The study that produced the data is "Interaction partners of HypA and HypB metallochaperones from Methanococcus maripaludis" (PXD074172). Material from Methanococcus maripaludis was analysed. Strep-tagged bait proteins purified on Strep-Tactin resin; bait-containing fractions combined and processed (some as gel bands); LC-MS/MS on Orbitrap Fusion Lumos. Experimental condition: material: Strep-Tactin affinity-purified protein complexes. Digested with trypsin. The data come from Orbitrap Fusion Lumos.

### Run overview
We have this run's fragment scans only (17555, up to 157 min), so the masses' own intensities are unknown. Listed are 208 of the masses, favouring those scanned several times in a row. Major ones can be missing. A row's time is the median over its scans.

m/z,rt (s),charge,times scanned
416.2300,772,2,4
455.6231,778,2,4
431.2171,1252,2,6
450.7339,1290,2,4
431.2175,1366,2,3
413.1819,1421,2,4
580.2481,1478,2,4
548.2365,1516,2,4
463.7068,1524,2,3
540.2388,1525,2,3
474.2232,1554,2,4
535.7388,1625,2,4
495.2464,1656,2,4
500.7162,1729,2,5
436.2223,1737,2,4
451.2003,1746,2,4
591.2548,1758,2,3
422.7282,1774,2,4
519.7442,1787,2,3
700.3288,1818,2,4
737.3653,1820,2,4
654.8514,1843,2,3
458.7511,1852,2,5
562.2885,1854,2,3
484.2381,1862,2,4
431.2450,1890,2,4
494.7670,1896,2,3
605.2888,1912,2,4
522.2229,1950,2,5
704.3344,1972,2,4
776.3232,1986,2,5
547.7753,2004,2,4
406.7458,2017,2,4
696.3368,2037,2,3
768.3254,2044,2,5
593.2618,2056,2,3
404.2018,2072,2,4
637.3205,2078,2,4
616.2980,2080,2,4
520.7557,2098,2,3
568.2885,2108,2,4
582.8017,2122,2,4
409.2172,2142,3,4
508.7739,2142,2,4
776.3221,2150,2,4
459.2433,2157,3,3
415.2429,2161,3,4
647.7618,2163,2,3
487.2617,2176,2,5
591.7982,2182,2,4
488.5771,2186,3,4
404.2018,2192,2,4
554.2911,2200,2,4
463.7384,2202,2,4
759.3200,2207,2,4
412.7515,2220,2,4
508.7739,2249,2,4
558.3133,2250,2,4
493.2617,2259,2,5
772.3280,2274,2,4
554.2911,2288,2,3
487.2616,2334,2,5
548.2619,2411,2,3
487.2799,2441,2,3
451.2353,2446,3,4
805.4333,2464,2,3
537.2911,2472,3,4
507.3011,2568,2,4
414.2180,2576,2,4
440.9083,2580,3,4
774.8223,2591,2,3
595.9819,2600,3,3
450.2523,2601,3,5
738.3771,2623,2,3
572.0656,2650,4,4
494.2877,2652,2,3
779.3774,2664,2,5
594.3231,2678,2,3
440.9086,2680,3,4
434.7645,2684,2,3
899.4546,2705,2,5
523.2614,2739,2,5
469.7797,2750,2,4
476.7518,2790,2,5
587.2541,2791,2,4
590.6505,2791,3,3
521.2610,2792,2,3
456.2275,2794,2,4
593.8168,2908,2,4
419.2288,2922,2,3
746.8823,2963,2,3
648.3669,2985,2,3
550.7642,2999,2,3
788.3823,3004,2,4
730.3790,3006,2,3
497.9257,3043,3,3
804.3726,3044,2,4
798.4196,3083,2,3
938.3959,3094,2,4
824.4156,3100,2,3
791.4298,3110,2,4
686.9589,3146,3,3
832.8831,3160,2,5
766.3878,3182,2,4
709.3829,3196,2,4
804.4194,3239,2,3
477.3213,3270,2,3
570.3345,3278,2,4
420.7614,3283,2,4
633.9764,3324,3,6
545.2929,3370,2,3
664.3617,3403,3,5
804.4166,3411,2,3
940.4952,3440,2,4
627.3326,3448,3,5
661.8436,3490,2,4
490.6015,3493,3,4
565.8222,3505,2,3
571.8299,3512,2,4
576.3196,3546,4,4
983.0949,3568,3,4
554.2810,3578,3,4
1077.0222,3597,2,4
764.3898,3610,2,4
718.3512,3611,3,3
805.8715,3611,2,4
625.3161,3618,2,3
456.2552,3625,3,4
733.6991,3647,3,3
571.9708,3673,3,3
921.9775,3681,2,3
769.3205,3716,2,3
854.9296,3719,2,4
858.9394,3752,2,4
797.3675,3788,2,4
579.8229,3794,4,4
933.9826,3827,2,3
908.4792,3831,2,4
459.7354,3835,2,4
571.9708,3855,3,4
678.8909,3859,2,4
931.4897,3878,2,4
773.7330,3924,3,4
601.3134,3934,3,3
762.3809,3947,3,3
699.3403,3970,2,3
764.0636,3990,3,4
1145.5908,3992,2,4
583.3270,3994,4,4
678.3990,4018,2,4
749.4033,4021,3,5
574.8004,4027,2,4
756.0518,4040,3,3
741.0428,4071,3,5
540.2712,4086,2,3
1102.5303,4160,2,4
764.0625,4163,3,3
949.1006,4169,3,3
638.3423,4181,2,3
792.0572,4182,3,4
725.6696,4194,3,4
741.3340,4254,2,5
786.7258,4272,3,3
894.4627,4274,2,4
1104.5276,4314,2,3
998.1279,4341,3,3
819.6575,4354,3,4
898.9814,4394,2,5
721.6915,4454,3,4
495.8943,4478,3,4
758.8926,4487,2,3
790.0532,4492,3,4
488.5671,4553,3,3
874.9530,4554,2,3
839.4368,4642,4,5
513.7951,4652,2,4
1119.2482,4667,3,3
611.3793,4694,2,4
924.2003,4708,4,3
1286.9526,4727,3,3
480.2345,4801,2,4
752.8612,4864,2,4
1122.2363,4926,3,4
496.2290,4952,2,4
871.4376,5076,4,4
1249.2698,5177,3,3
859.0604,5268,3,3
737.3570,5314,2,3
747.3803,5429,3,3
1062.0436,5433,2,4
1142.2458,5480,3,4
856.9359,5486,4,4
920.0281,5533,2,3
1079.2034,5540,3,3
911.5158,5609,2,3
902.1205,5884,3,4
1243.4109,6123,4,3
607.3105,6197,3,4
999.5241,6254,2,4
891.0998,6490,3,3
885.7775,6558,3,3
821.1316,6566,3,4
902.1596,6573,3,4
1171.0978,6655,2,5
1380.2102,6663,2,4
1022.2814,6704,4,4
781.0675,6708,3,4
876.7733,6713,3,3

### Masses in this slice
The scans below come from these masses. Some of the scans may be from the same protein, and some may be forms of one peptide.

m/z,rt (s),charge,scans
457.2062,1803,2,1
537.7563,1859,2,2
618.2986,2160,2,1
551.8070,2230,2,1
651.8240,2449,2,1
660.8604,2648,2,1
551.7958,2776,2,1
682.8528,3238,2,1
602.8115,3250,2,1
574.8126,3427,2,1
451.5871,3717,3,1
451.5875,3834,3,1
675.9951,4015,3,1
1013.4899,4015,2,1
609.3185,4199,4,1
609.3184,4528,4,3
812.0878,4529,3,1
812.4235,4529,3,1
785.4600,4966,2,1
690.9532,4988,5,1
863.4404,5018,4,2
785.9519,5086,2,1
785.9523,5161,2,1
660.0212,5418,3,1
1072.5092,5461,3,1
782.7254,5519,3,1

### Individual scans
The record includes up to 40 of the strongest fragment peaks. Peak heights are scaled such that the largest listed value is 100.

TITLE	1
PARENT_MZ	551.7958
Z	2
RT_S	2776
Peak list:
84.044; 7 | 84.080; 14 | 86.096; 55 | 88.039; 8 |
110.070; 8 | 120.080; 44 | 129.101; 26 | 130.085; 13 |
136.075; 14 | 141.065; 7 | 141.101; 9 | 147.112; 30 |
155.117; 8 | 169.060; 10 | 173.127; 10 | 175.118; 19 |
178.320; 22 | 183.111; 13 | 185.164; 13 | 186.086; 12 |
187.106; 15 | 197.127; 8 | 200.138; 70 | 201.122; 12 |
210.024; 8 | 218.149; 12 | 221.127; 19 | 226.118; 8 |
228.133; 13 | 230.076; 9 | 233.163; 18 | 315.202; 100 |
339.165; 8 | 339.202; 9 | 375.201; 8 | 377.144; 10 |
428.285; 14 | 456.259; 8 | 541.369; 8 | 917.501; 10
Likeliest peptide: ANDNFLIPAK
How sure: confident, 99%
Source protein: tRNA-guanine(15) transglycosylase (tgtA, Q6LZL5)
Identified fragments:
147.112	y1
218.149	y2
315.202	y3
428.285	y4
541.369	y5
917.501	y8
186.086	b2
129.101	y1-H2O
130.085	y1-NH3
200.138	y2-H2O
201.122	y2-NH3
169.060	b2-NH3
230.076	internal ND
375.201	internal NFL
377.144	internal DNF
84.080	immonium K-NH3
86.096	immonium L/I
88.039	immonium D
120.080	immonium F

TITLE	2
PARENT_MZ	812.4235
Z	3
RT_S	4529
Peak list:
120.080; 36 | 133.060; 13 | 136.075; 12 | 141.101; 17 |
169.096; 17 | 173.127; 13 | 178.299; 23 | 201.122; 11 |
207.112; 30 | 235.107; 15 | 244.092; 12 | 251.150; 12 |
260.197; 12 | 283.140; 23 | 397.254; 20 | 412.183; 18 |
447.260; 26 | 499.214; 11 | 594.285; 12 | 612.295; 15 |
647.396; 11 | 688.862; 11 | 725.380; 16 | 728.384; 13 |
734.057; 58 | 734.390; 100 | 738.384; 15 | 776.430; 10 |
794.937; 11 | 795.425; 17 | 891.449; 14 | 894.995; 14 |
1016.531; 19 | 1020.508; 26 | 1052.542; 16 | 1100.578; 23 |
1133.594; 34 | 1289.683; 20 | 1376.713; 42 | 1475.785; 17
Likeliest peptide: FSPANESILVSGVLEDEHIHLK selected as M+1
How sure: confident, 99%
Source protein: histidine kinase (MMP1303, Q6LXP6)
Identified fragments:
260.197	y2
397.254	y3
647.396	y5
1020.508	y8
1133.594	y9
1289.683	y11
1376.713	y12
688.862	y12^2+
1475.785	y13
794.937	y14^2+
894.995	y16^2+
1016.531	y18^2+
1100.578	y20^2+
734.057	y20^3+
235.107	b2
207.112	a2
141.101	internal PA-CO
169.096	internal PA
173.127	internal SI-CO
201.122	internal SI
244.092	internal NE
251.150	internal HI
283.140	internal PAN
412.183	internal PANE
499.214	internal PANES
612.295	internal PANESI
120.080	immonium F
734.390	y20^3+ M+1

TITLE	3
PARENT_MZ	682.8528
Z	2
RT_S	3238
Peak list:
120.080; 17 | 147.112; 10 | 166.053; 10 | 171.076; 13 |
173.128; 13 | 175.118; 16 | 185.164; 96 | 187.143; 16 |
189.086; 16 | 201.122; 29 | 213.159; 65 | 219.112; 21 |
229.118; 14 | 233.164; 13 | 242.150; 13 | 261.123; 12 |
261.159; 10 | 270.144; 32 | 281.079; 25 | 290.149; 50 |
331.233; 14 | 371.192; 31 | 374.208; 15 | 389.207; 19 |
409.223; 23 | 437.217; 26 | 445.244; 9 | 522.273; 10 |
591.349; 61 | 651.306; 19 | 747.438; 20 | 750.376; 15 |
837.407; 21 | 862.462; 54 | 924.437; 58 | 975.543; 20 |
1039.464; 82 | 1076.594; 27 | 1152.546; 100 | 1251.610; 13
Likeliest peptide: IVIDSSVEEFAR
How sure: confident, 99%
Source protein: tRNA-guanine(15) transglycosylase (tgtA, Q6LZL5)
Identified fragments:
175.118	y1
651.306	y5
750.376	y6
837.407	y7
924.437	y8
1039.464	y9
1152.546	y10
1251.610	y11
213.159	b2
185.164	a2
201.122	internal ID-CO
219.112	internal FA
229.118	internal ID
120.080	immonium F

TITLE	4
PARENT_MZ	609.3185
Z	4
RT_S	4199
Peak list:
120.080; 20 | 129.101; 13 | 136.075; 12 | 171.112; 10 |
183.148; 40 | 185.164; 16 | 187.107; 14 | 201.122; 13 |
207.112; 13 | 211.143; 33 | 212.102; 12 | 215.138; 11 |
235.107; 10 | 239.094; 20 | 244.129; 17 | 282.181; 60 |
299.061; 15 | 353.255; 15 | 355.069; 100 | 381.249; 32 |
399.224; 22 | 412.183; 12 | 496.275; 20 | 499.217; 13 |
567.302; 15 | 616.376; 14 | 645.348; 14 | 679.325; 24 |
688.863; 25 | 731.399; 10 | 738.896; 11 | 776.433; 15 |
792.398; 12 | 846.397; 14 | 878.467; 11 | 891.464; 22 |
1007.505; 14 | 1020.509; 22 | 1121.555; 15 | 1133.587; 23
Likeliest peptide: FSPANESILVSGVLEDEHIHLK
How sure: probable, 90%
Source protein: histidine kinase (MMP1303, Q6LXP6)
Identified fragments:
776.433	y6
891.464	y7
1020.509	y8
1133.587	y9
567.302	y9^2+
645.348	y11^2+
688.863	y12^2+
235.107	b2
846.397	b8
129.101	y1-H2O
207.112	a2
244.129	internal VSG
399.224	internal GVLE
412.183	internal PANE
499.217	internal PANES
120.080	immonium F

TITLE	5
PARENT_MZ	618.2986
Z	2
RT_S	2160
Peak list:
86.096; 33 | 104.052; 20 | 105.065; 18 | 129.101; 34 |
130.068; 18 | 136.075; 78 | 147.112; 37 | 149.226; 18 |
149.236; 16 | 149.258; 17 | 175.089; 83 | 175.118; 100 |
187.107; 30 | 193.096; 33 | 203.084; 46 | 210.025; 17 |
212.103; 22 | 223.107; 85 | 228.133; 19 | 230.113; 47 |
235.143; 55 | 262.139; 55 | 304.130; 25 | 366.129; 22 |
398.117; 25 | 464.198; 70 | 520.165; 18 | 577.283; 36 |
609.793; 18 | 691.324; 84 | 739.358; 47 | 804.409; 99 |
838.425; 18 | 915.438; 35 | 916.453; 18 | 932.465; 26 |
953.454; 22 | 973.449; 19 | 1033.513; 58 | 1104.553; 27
Likeliest peptide: MATQINISDDK
How sure: confident, 99%
Source protein: histidine kinase (MMP1303, Q6LXP6)
Identified fragments:
147.112	y1
262.139	y2
464.198	y4
577.283	y5
691.324	y6
804.409	y7
932.465	y8
1033.513	y9
1104.553	y10
203.084	b2
304.130	b3
129.101	y1-H2O
915.438	y8-NH3
175.089	a2
609.793	prec-NH3^2+
212.103	internal TQ-H2O
228.133	internal IN
230.113	internal TQ
86.096	immonium L/I
104.052	immonium M

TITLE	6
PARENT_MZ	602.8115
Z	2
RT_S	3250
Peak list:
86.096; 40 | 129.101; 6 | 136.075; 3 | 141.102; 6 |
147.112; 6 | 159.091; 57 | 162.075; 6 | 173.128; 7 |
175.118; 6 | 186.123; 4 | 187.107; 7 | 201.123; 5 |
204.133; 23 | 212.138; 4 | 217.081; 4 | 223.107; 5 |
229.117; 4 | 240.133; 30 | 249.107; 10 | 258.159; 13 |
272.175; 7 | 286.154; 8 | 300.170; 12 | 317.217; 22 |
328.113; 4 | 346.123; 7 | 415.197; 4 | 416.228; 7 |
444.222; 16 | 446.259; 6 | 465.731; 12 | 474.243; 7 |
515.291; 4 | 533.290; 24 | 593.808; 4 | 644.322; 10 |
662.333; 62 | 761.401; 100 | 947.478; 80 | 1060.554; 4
Likeliest peptide: GSIWVESELGK
How sure: confident, 99%
Source protein: histidine kinase (MMP1303, Q6LXP6)
Identified fragments:
147.112	y1
204.133	y2
317.217	y3
446.259	y4
533.290	y5
662.333	y6
761.401	y7
947.478	y8
474.243	y8^2+
1060.554	y9
444.222	b4
129.101	y1-H2O
186.123	y2-H2O
187.107	y2-NH3
644.322	y6-H2O
465.731	y8-NH3^2+
240.133	b3-H2O
416.228	a4
593.808	prec-H2O^2+
173.128	internal SI-CO
201.123	internal SI
217.081	internal ES
229.117	internal VE
258.159	internal WV-CO
272.175	internal IW-CO
286.154	internal WV
300.170	internal IW
328.113	internal ESE-H2O
346.123	internal ESE
415.197	internal WVE
86.096	immonium L/I
159.091	immonium W

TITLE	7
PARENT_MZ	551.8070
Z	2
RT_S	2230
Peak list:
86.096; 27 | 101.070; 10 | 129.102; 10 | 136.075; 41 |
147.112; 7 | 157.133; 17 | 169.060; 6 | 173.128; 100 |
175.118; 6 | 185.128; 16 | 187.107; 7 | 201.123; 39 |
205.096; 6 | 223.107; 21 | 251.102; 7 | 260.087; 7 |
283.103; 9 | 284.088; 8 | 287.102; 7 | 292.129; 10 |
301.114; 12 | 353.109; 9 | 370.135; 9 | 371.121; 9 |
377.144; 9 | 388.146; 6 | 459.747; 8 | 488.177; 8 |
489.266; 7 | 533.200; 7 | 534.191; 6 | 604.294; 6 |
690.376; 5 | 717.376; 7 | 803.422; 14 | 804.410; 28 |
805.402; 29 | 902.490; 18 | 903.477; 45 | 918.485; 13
Likeliest peptide: LALN(deam)GTIQGSK
How sure: likely, 70%
Source protein: tRNA-guanine(15) transglycosylase (tgtA, Q6LZL5), if the peptide is right
Identified fragments:
147.112	y1
690.376	y7
805.402	y8
918.485	y9
459.747	y9^2+
185.128	b2
129.102	y1-H2O
157.133	a2
86.096	immonium L/I
101.070	immonium Q

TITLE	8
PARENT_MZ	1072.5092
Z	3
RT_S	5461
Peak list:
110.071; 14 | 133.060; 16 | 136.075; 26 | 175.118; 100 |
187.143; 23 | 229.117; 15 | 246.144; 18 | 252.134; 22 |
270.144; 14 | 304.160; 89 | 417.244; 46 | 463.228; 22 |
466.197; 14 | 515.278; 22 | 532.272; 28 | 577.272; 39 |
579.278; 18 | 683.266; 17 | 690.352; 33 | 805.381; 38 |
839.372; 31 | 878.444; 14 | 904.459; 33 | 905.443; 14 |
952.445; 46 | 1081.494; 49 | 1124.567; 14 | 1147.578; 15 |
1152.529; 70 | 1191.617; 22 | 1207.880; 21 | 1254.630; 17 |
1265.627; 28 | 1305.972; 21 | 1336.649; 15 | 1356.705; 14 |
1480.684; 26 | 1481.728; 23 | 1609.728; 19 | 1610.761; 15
Likeliest peptide: YSSQLAQM(ox)QGLIGNVESQLAEIRC(triox)DLER
How sure: probable, 85%
Identified fragments:
175.118	y1
304.160	y2
417.244	y3
532.272	y4
683.266	y5
839.372	y6
952.445	y7
1081.494	y8
1152.529	y9
1265.627	y10
1480.684	y12
1609.728	y13
805.381	y13^2+
466.197	b4
579.278	b5
1336.649	b12
229.117	internal VE
136.075	immonium Y

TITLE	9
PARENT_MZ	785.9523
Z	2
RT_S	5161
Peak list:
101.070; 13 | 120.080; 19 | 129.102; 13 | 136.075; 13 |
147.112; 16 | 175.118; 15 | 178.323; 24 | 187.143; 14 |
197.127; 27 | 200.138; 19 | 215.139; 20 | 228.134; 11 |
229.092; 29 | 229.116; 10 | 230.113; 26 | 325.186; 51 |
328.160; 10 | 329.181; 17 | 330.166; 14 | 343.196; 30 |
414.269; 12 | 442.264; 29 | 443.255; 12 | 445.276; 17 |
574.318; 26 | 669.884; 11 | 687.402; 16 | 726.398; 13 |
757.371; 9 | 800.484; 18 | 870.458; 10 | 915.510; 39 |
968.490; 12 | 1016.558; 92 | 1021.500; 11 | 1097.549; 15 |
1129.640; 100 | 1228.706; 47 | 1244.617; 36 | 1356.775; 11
Likeliest peptide: ITQVLTN(deam)LIENAIK
How sure: confident, 99%
Source protein: histidine kinase (MMP1303, Q6LXP6)
Identified fragments:
147.112	y1
445.276	y4
574.318	y5
687.402	y6
800.484	y7
915.510	y8
1016.558	y9
1129.640	y10
1228.706	y11
1356.775	y12
215.139	b2
343.196	b3
442.264	b4
129.102	y1-H2O
669.884	y12-H2O^2+
197.127	b2-H2O
325.186	b3-H2O
187.143	a2
414.269	a4
200.138	internal QV-CO
228.134	internal QV
229.116	internal N(deam)L
230.113	internal TQ
329.181	internal TQV
330.166	internal LTN(deam)
101.070	immonium Q

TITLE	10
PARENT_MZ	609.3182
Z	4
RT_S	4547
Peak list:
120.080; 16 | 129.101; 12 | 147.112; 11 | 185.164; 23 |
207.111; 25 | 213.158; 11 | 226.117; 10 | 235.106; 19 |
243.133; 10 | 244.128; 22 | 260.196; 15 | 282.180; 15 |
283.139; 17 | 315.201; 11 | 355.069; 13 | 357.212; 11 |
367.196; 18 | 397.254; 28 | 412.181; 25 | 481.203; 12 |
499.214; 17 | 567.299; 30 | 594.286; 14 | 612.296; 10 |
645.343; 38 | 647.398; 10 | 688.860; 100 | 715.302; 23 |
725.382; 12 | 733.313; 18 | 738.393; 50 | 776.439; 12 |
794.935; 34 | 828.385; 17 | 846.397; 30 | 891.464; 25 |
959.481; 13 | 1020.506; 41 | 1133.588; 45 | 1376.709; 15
Same precursor as scan 4, but 6 min later. The peaks in common include scan 4's b8, y6, y7, y8, y9, y9^2+, y11^2+ and y12^2+.
Likeliest peptide: FSPANESILVSGVLEDEHIHLK
How sure: confident, 99%
Source protein: histidine kinase (MMP1303, Q6LXP6)
Identified fragments:
147.112	y1
260.196	y2
397.254	y3
647.398	y5
776.439	y6
891.464	y7
1020.506	y8
1133.588	y9
567.299	y9^2+
645.343	y11^2+
1376.709	y12
688.860	y12^2+
738.393	y13^2+
794.935	y14^2+
235.106	b2
733.313	b7
846.397	b8
959.481	b9
129.101	y1-H2O
715.302	b7-H2O
828.385	b8-H2O
207.111	a2
185.164	internal LV-CO
213.158	internal LV
226.117	internal VSG-H2O
243.133	internal LE
244.128	internal VSG
283.139	internal PAN
357.212	internal LVSG
412.181	internal PANE
499.214	internal PANES
612.296	internal PANESI
120.080	immonium F

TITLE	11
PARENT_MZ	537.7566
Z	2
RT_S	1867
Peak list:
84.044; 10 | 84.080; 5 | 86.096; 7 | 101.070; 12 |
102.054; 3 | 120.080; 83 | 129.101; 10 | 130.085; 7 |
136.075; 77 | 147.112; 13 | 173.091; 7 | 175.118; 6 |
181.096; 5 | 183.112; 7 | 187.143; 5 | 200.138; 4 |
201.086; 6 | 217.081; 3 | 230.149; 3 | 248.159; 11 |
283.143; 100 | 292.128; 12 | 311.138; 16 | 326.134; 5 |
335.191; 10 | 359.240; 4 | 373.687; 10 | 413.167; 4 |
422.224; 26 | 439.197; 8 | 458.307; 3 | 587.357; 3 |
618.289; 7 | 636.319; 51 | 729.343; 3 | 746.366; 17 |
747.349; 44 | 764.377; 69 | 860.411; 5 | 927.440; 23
Likeliest peptide: FYQVDSSTK
How sure: confident, 99%
Source protein: histidine kinase (MMP1303, Q6LXP6)
Identified fragments:
147.112	y1
248.159	y2
335.191	y3
422.224	y4
636.319	y6
764.377	y7
927.440	y8
311.138	b2
439.197	b3
129.101	y1-H2O
130.085	y1-NH3
230.149	y2-H2O
746.366	y7-H2O
747.349	y7-NH3
373.687	y7-H2O^2+
283.143	a2
292.128	internal YQ
84.044	immonium Q-NH3
84.080	immonium K-NH3
101.070	immonium Q
120.080	immonium F
136.075	immonium Y

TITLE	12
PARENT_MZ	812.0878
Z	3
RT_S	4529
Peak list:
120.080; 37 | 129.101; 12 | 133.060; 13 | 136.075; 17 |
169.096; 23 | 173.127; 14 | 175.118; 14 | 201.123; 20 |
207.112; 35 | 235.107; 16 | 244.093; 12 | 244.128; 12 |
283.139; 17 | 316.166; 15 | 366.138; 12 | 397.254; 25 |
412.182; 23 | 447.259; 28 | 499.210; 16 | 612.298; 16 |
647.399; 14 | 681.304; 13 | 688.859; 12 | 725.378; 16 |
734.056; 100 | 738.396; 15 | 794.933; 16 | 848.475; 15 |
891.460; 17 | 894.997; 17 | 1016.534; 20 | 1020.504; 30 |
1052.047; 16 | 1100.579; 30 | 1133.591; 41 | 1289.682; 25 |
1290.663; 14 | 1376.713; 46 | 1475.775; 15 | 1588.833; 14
The same neutral mass as scan 10, at another charge and at about the same time. Recurring here: that scan's y5, y7, y8, y9, y12, y12^2+, y13^2+ and y14^2+.
Likeliest peptide: FSPANESILVSGVLEDEHIHLK
How sure: confident, 99%
Source protein: histidine kinase (MMP1303, Q6LXP6)
Identified fragments:
397.254	y3
647.399	y5
891.460	y7
1020.504	y8
1133.591	y9
1289.682	y11
1376.713	y12
688.859	y12^2+
1475.775	y13
738.396	y13^2+
794.933	y14^2+
894.997	y16^2+
1016.534	y18^2+
1052.047	y19^2+
1100.579	y20^2+
734.056	y20^3+
235.107	b2
129.101	y1-H2O
207.112	a2
169.096	internal PA
173.127	internal SI-CO
201.123	internal SI
244.093	internal NE
244.128	internal VSG
283.139	internal PAN
412.182	internal PANE
499.210	internal PANES
612.298	internal PANESI
120.080	immonium F

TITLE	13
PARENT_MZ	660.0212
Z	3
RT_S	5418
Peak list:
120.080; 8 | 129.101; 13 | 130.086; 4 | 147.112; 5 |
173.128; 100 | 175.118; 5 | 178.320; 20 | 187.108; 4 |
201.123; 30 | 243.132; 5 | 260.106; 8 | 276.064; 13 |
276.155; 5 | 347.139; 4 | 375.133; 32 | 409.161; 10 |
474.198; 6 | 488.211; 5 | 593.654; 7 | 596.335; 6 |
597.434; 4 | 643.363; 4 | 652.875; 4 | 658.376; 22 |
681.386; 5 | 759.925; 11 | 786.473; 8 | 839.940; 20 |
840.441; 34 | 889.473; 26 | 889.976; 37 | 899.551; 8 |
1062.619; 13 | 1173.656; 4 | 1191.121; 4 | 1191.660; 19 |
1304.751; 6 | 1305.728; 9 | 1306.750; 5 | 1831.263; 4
Likeliest peptide: SIVC(cam)DVIEYLKPLATEK
How sure: confident, 99%
Source protein: histidine kinase (MMP1303, Q6LXP6)
Identified fragments:
147.112	y1
276.155	y2
658.376	y6
786.473	y7
899.551	y8
1062.619	y9
1191.660	y10
596.335	y10^2+
1304.751	y11
652.875	y11^2+
759.925	y13^2+
839.940	y14^2+
889.473	y15^2+
201.123	b2
129.101	y1-H2O
130.086	y1-NH3
1173.656	y10-H2O
173.128	a2
243.132	internal IE
260.106	internal VC(cam)
276.064	internal C(cam)D
375.133	internal VC(cam)D
474.198	internal VC(cam)DV
840.441	y14^2+ M+1
889.976	y15^2+ M+1

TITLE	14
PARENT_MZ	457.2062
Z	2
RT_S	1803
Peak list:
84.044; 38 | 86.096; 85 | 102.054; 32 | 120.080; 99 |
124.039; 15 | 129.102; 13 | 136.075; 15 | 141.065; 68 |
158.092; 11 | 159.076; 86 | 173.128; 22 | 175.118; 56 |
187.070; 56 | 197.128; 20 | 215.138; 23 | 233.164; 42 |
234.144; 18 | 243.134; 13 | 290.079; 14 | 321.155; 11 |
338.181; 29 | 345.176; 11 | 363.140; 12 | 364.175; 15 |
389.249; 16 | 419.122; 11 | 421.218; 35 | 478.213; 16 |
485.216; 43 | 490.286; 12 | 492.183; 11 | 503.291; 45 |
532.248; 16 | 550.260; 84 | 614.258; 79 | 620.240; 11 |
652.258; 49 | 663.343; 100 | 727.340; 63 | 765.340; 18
Likeliest peptide: GELEM(ox)YR
How sure: confident, 99%
Source protein: histidine kinase (MMP1303, Q6LXP6)
Identified fragments:
175.118	y1
338.181	y2
485.216	y3
614.258	y4
727.340	y5
364.175	y5^2+
187.070	b2
158.092	y1-NH3
321.155	y2-NH3
421.218	y3-CH4SO
550.260	y4-CH4SO
663.343	y5-CH4SO
159.076	a2
84.044	immonium E-H2O
86.096	immonium L/I
102.054	immonium E
136.075	immonium Y

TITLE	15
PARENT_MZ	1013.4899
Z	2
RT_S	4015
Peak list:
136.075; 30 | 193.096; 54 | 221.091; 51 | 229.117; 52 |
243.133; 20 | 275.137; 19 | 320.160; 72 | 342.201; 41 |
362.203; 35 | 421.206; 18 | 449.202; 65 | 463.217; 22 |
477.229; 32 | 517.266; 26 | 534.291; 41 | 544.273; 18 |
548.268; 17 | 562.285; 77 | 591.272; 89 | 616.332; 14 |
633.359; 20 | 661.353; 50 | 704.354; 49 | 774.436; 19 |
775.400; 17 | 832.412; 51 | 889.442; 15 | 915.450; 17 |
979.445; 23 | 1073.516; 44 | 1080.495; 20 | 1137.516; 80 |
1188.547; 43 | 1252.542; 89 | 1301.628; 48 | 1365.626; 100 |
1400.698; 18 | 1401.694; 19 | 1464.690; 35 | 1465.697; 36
Likeliest peptide: GYVELVLDGTM(ox)GAINDSQK
How sure: confident, 99%
Source protein: histidine kinase (MMP1303, Q6LXP6)
Identified fragments:
362.203	y3
477.229	y4
591.272	y5
704.354	y6
832.412	y8
979.445	y9
1080.495	y10
1137.516	y11
1252.542	y12
1365.626	y13
1464.690	y14
221.091	b2
320.160	b3
449.202	b4
562.285	b5
661.353	b6
774.436	b7
915.450	y9-CH4SO
1073.516	y11-CH4SO
1188.547	y12-CH4SO
1301.628	y13-CH4SO
1400.698	y14-CH4SO
544.273	b5-H2O
193.096	a2
421.206	a4
534.291	a5
633.359	a6
229.117	internal VE
243.133	internal EL
342.201	internal VEL
136.075	immonium Y
1401.694	y14-CH4SO M+1
1465.697	y14 M+1

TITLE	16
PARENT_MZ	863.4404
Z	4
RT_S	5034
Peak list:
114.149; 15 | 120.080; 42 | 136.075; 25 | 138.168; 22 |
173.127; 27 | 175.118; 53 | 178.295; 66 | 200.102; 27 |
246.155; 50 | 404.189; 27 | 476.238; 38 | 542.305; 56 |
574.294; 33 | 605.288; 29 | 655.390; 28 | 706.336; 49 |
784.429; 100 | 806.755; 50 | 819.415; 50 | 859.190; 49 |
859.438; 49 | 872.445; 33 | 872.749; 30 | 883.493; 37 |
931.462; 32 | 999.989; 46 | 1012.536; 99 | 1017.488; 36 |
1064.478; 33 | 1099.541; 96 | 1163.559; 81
Likeliest peptide: RTVNALEVELQAQHNLRDSLENTLTETEAR
How sure: confident, 99%
Identified fragments:
175.118	y1
246.155	y2
476.238	y4
605.288	y5
706.336	y6
819.415	y7
1163.559	y10
931.462	y16^2+
999.989	y17^2+
1099.541	y19^2+
542.305	b5
655.390	b6
784.429	b7
883.493	b8
1012.536	b9
1017.488	y9-NH3
859.190	prec-NH3^4+
200.102	internal QA
859.438	prec-NH3^4+ M+1

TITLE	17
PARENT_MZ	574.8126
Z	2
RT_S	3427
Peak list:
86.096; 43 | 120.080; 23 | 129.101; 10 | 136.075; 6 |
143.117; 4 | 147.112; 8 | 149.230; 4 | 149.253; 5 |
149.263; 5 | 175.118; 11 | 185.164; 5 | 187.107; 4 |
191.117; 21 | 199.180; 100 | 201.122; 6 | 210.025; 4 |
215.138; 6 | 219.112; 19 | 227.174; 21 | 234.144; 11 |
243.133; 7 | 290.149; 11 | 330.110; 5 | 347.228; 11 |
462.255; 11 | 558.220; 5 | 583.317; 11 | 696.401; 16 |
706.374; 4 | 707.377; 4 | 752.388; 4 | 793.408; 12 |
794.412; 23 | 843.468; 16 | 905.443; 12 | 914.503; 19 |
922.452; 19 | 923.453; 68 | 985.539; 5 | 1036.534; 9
Likeliest peptide: LIESMLDLSK
How sure: confident, 99%
Source protein: histidine kinase (MMP1303, Q6LXP6)
Identified fragments:
147.112	y1
234.144	y2
347.228	y3
462.255	y4
706.374	y6
793.408	y7
922.452	y8
227.174	b2
129.101	y1-H2O
199.180	a2
201.122	internal LS
215.138	internal IE-CO
243.133	internal IE
86.096	immonium L/I

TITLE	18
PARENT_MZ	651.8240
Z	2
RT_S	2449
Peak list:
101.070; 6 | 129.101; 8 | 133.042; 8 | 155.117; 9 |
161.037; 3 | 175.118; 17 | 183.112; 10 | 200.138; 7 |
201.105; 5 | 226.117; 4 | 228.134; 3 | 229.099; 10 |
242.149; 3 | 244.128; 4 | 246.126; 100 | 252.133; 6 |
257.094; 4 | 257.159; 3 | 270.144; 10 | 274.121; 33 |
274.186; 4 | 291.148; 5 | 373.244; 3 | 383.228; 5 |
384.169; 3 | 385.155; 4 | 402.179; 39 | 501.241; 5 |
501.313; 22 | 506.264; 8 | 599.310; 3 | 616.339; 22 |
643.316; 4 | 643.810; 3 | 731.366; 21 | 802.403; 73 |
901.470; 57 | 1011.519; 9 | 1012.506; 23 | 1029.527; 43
Likeliest peptide: C(cam)LQVADDNIVR
How sure: confident, 99%
Source protein: histidine kinase (MMP1303, Q6LXP6)
Identified fragments:
175.118	y1
274.186	y2
501.313	y4
616.339	y5
731.366	y6
802.403	y7
901.470	y8
1029.527	y9
274.121	b2
402.179	b3
257.159	y2-NH3
599.310	y5-NH3
1011.519	y9-H2O
1012.506	y9-NH3
506.264	y9-H2O^2+
384.169	b3-H2O
385.155	b3-NH3
133.042	a1
246.126	a2
643.316	prec-NH3^2+
200.138	internal QV-CO
228.134	internal QV
242.149	internal LQ
101.070	immonium Q

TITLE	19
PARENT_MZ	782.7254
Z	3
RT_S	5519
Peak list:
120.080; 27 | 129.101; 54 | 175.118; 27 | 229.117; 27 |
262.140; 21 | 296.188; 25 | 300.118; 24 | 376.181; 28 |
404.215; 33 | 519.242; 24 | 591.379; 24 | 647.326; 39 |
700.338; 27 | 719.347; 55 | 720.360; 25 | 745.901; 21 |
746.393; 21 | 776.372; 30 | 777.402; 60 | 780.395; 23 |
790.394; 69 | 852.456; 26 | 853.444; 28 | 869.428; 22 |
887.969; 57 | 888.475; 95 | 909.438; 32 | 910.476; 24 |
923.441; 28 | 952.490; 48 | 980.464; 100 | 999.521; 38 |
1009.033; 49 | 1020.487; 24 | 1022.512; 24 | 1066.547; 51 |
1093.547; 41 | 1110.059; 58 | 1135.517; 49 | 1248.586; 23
Likeliest peptide: GDLPSDVLLDEVIGFEGTINDK
How sure: probable, 90%
Source protein: DNA polymerase II small subunit (DP1, Q6M1A8)
Identified fragments:
262.140	y2
376.181	y3
647.326	y6
776.372	y7
923.441	y8
980.464	y9
1093.547	y10
910.476	b9
129.101	y1-H2O
1022.512	y19-NH3^2+
300.118	internal PSD
120.080	immonium F

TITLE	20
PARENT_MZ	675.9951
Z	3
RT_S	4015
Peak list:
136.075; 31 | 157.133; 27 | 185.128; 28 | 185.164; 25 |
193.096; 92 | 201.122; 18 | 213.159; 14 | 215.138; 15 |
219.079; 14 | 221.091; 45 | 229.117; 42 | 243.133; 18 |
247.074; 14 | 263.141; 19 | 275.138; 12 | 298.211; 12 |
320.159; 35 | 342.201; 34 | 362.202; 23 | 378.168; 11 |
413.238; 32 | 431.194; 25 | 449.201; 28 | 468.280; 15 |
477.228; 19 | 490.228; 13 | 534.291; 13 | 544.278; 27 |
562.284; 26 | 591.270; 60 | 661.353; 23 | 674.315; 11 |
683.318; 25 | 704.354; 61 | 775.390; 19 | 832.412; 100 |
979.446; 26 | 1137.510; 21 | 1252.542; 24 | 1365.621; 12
Same neutral mass as scan 15, at another charge and at about the same time. Recurring here: that scan's y4, y5, y6, y8, y9, y11, y12 and y13.
Likeliest peptide: GYVELVLDGTM(ox)GAINDSQK
How sure: confident, 99%
Source protein: histidine kinase (MMP1303, Q6LXP6)
Identified fragments:
362.202	y3
477.228	y4
591.270	y5
704.354	y6
775.390	y7
832.412	y8
979.446	y9
490.228	y9^2+
1137.510	y11
1252.542	y12
1365.621	y13
683.318	y13^2+
221.091	b2
320.159	b3
449.201	b4
562.284	b5
661.353	b6
674.315	y13-H2O^2+
431.194	b4-H2O
544.278	b5-H2O
193.096	a2
534.291	a5
157.133	internal AI-CO
185.128	internal AI
185.164	internal LV-CO
201.122	internal VE-CO
213.159	internal LV
215.138	internal EL-CO
229.117	internal VE
243.133	internal EL
342.201	internal VEL
136.075	immonium Y

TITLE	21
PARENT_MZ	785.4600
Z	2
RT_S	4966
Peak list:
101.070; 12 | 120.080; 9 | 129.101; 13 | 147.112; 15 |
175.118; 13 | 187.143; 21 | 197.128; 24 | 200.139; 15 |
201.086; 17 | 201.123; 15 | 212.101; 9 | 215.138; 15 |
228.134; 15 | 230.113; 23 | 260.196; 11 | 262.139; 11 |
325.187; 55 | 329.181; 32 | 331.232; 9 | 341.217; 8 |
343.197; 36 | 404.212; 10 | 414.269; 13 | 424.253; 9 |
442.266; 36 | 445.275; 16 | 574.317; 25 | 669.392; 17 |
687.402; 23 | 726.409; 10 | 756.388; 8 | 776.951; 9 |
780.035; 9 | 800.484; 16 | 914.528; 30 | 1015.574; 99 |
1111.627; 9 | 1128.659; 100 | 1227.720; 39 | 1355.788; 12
Compared with scan 9, this peptide measures about 0.98 Da lighter. The peaks in common include scan 9's b2, b3, b4, y1, y4, y5, y6 and y7. Moved by the same mass: scan 9's y8 to 914.528, y9 to 1015.574, y10 to 1128.659, y11 to 1227.720, y12 to 1355.788.
Likeliest peptide: ITQVLTNLIENAIK
How sure: confident, 99%
Source protein: histidine kinase (MMP1303, Q6LXP6)
Identified fragments:
147.112	y1
260.196	y2
331.232	y3
445.275	y4
574.317	y5
687.402	y6
800.484	y7
914.528	y8
1015.574	y9
1128.659	y10
1227.720	y11
1355.788	y12
215.138	b2
343.197	b3
442.266	b4
129.101	y1-H2O
669.392	y6-H2O
1111.627	y10-NH3
197.128	b2-H2O
325.187	b3-H2O
424.253	b4-H2O
187.143	a2
414.269	a4
776.951	prec-NH3^2+
200.139	internal QV-CO
212.101	internal TQ-H2O
228.134	internal QV
230.113	internal TQ
329.181	internal TQV
341.217	internal QVL
101.070	immonium Q

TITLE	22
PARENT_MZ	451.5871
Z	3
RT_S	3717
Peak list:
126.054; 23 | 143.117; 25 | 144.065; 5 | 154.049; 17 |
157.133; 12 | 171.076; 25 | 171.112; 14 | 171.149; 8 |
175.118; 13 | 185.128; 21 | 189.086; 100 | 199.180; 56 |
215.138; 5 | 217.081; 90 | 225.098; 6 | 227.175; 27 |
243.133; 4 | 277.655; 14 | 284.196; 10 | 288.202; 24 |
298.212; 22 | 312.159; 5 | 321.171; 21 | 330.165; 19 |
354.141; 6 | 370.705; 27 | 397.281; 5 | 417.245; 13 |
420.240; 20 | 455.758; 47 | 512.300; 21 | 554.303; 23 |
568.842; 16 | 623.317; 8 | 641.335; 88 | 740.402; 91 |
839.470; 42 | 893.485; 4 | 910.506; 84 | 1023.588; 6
Likeliest peptide: SELIAVVSHELR
How sure: confident, 99%
Source protein: histidine kinase (MMP1303, Q6LXP6)
Identified fragments:
175.118	y1
288.202	y2
417.245	y3
554.303	y4
277.655	y4^2+
641.335	y5
321.171	y5^2+
740.402	y6
370.705	y6^2+
839.470	y7
420.240	y7^2+
910.506	y8
455.758	y8^2+
1023.588	y9
512.300	y9^2+
568.842	y10^2+
217.081	b2
330.165	b3
893.485	y8-NH3
189.086	a2
143.117	internal AV-CO
157.133	internal IA-CO
171.112	internal AV
185.128	internal IA
199.180	internal LI-CO
215.138	internal EL-CO
225.098	internal SH
227.175	internal LI
243.133	internal EL
284.196	internal IAV
298.212	internal LIA
354.141	internal SHE
397.281	internal LIAV

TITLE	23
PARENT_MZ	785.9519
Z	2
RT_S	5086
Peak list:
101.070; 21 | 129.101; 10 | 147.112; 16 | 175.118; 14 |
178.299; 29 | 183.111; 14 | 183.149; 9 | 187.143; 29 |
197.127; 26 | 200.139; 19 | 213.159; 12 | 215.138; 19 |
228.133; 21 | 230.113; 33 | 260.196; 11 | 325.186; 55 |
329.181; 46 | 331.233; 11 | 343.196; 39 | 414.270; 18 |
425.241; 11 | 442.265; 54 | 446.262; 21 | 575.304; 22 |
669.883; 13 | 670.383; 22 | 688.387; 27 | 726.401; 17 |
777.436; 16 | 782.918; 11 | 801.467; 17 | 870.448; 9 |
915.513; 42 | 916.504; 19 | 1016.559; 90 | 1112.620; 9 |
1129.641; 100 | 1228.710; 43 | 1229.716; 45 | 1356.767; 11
Same precursor as scan 9. A modification may sit on another residue here, which would move the fragments between the two sites. Recurring here: that scan's b3, b4, y1, y8, y9, y10, y11 and y12.
Likeliest peptide: ITQVLTNLIEN(deam)AIK
How sure: confident, 99%
Source protein: histidine kinase (MMP1303, Q6LXP6)
Identified fragments:
147.112	y1
260.196	y2
331.233	y3
446.262	y4
575.304	y5
688.387	y6
801.467	y7
915.513	y8
1016.559	y9
1129.641	y10
1228.710	y11
1356.767	y12
215.138	b2
343.196	b3
442.265	b4
129.101	y1-H2O
1112.620	y10-NH3
669.883	y12-H2O^2+
197.127	b2-H2O
325.186	b3-H2O
425.241	b4-NH3
187.143	a2
414.270	a4
777.436	prec-NH3^2+
200.139	internal QV-CO
213.159	internal VL
228.133	internal QV
230.113	internal TQ
329.181	internal TQV
101.070	immonium Q
1229.716	y11 M+1

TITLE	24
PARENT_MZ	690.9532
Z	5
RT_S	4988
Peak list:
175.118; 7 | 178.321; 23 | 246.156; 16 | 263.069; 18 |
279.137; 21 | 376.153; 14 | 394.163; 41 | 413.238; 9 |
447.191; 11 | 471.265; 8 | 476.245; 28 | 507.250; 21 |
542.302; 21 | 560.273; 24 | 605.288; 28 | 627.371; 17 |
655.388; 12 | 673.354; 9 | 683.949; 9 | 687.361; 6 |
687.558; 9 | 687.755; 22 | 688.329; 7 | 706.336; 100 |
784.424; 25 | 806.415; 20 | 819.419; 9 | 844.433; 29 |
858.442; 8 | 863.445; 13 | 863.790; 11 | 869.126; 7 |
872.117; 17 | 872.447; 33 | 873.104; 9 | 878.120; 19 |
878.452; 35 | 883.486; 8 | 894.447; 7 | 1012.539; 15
Same neutral mass as scan 16, at another charge. Recurring here: that scan's b8, b9, y1, y2, y4, y5, y6 and y7.
Likeliest peptide: RTVNALEVELQAQHNLRDSLENTLTETEAR
How sure: probable, 90%
Identified fragments:
175.118	y1
246.156	y2
476.245	y4
605.288	y5
706.336	y6
819.419	y7
471.265	b4
542.302	b5
655.388	b6
784.424	b7
883.486	b8
1012.539	b9
806.415	b21^3+
844.433	b22^3+
878.120	b23^3+
688.329	y6-H2O
687.361	prec-H2O^5+
687.558	prec-NH3^5+
863.445	prec^4+
413.238	internal ALEV
687.755	prec-NH3^5+ M+1
878.452	b23^3+ M+1

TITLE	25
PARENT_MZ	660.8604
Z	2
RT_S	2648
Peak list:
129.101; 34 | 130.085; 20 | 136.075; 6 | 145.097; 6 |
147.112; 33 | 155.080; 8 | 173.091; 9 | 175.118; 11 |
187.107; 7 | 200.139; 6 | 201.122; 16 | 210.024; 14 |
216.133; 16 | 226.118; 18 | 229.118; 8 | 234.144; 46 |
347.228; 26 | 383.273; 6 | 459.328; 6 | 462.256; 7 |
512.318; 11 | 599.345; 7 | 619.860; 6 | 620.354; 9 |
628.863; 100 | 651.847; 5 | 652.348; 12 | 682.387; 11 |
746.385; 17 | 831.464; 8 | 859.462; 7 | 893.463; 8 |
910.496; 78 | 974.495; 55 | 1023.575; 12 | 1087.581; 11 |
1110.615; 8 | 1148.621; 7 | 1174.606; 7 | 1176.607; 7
Against scan 17, this peptide measures about 172.10 Da heavier. Shared peaks include scan 17's y1, y2, y3 and y4.
Likeliest peptide: RLIESM(ox)LDLSK
How sure: confident, 99%
Source protein: histidine kinase (MMP1303, Q6LXP6)
Identified fragments:
147.112	y1
234.144	y2
347.228	y3
462.256	y4
383.273	b3
512.318	b4
599.345	b5
746.385	b6
859.462	b7
974.495	b8
1087.581	b9
1174.606	b10
129.101	y1-H2O
130.085	y1-NH3
216.133	y2-H2O
682.387	b6-CH4SO
910.496	b8-CH4SO
1023.575	b9-CH4SO
1110.615	b10-CH4SO
628.863	prec-CH4SO^2+
651.847	prec-H2O^2+
652.348	prec-NH3^2+
201.122	internal LS
229.118	internal LD

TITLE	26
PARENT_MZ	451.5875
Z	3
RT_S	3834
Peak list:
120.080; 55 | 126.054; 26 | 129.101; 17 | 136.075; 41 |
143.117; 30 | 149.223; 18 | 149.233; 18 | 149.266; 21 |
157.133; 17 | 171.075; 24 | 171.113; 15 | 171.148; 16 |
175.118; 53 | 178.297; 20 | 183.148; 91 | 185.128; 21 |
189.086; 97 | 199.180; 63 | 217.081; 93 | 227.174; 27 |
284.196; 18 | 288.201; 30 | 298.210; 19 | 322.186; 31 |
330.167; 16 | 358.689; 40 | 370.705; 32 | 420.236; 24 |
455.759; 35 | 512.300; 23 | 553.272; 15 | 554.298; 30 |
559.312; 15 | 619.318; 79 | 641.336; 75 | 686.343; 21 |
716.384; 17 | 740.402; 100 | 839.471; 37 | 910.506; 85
The same precursor as scan 22, but 2 min later. The peaks in common include scan 22's y5, y6, y6^2+, y7, y7^2+, y8, y8^2+ and y9^2+.
Likeliest peptide: SELIAVVSHELR
How sure: confident, 99%
Source protein: histidine kinase (MMP1303, Q6LXP6)
Identified fragments:
175.118	y1
288.201	y2
554.298	y4
641.336	y5
740.402	y6
370.705	y6^2+
839.471	y7
420.236	y7^2+
910.506	y8
455.759	y8^2+
512.300	y9^2+
217.081	b2
330.167	b3
189.086	a2
143.117	internal AV-CO
157.133	internal IA-CO
171.113	internal AV
185.128	internal IA
199.180	internal LI-CO
227.174	internal LI
284.196	internal IAV
298.210	internal LIA

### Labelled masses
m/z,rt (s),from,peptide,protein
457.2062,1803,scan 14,GELEM(ox)YR,histidine kinase (Q6LXP6)
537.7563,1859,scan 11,FYQVDSSTK,histidine kinase (Q6LXP6)
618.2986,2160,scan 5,MATQINISDDK,histidine kinase (Q6LXP6)
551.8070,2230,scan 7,LALN(deam)GTIQGSK (uncertain),"tgtA, if the peptide is right"
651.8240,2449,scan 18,C(cam)LQVADDNIVR,histidine kinase (Q6LXP6)
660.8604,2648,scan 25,RLIESM(ox)LDLSK,histidine kinase (Q6LXP6)
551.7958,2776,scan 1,ANDNFLIPAK,tgtA
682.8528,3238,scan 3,IVIDSSVEEFAR,tgtA
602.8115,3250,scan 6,GSIWVESELGK,histidine kinase (Q6LXP6)
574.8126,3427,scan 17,LIESMLDLSK,histidine kinase (Q6LXP6)
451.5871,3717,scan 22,SELIAVVSHELR,histidine kinase (Q6LXP6)
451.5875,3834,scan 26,SELIAVVSHELR,histidine kinase (Q6LXP6)
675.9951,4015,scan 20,GYVELVLDGTM(ox)GAINDSQK,histidine kinase (Q6LXP6)
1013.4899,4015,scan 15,GYVELVLDGTM(ox)GAINDSQK,histidine kinase (Q6LXP6)
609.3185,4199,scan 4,FSPANESILVSGVLEDEHIHLK,histidine kinase (Q6LXP6)
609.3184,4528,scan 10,FSPANESILVSGVLEDEHIHLK,histidine kinase (Q6LXP6)
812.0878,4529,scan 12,FSPANESILVSGVLEDEHIHLK,histidine kinase (Q6LXP6)
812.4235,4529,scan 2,FSPANESILVSGVLEDEHIHLK selected as M+1,histidine kinase (Q6LXP6)
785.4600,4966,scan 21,ITQVLTNLIENAIK,histidine kinase (Q6LXP6)
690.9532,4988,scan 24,RTVNALEVELQAQHNLRDSLENTLTETEAR,-
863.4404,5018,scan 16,RTVNALEVELQAQHNLRDSLENTLTETEAR,-
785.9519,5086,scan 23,ITQVLTNLIEN(deam)AIK,histidine kinase (Q6LXP6)
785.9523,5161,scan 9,ITQVLTN(deam)LIENAIK,histidine kinase (Q6LXP6)
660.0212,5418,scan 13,SIVC(cam)DVIEYLKPLATEK,histidine kinase (Q6LXP6)
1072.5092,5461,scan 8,YSSQLAQM(ox)QGLIGNVESQLAEIRC(triox)DLER,-
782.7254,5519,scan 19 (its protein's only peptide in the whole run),GDLPSDVLLDEVIGFEGTINDK,DP1 (rests on one peptide)

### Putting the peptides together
- Scans 1 and 3: 2 peptides of tRNA-guanine(15) transglycosylase (tgtA, Q6LZL5). These scans cover residues 550-559 and 576-587 of its 649 residues. Scan 7 may belong here too.
- Scans 2, 4, 5, 6, 9, 10, 11, 12, 13, 14, 15, 17, 18, 20, 21, 22, 23, 25 and 26: 12 peptides of histidine kinase (MMP1303, Q6LXP6). These scans cover residues 381-391, 414-425, 433-451, 453-463, 466-476, 480-486, 493-509, 529-564, 584-592 and 614-624 of its 639 residues.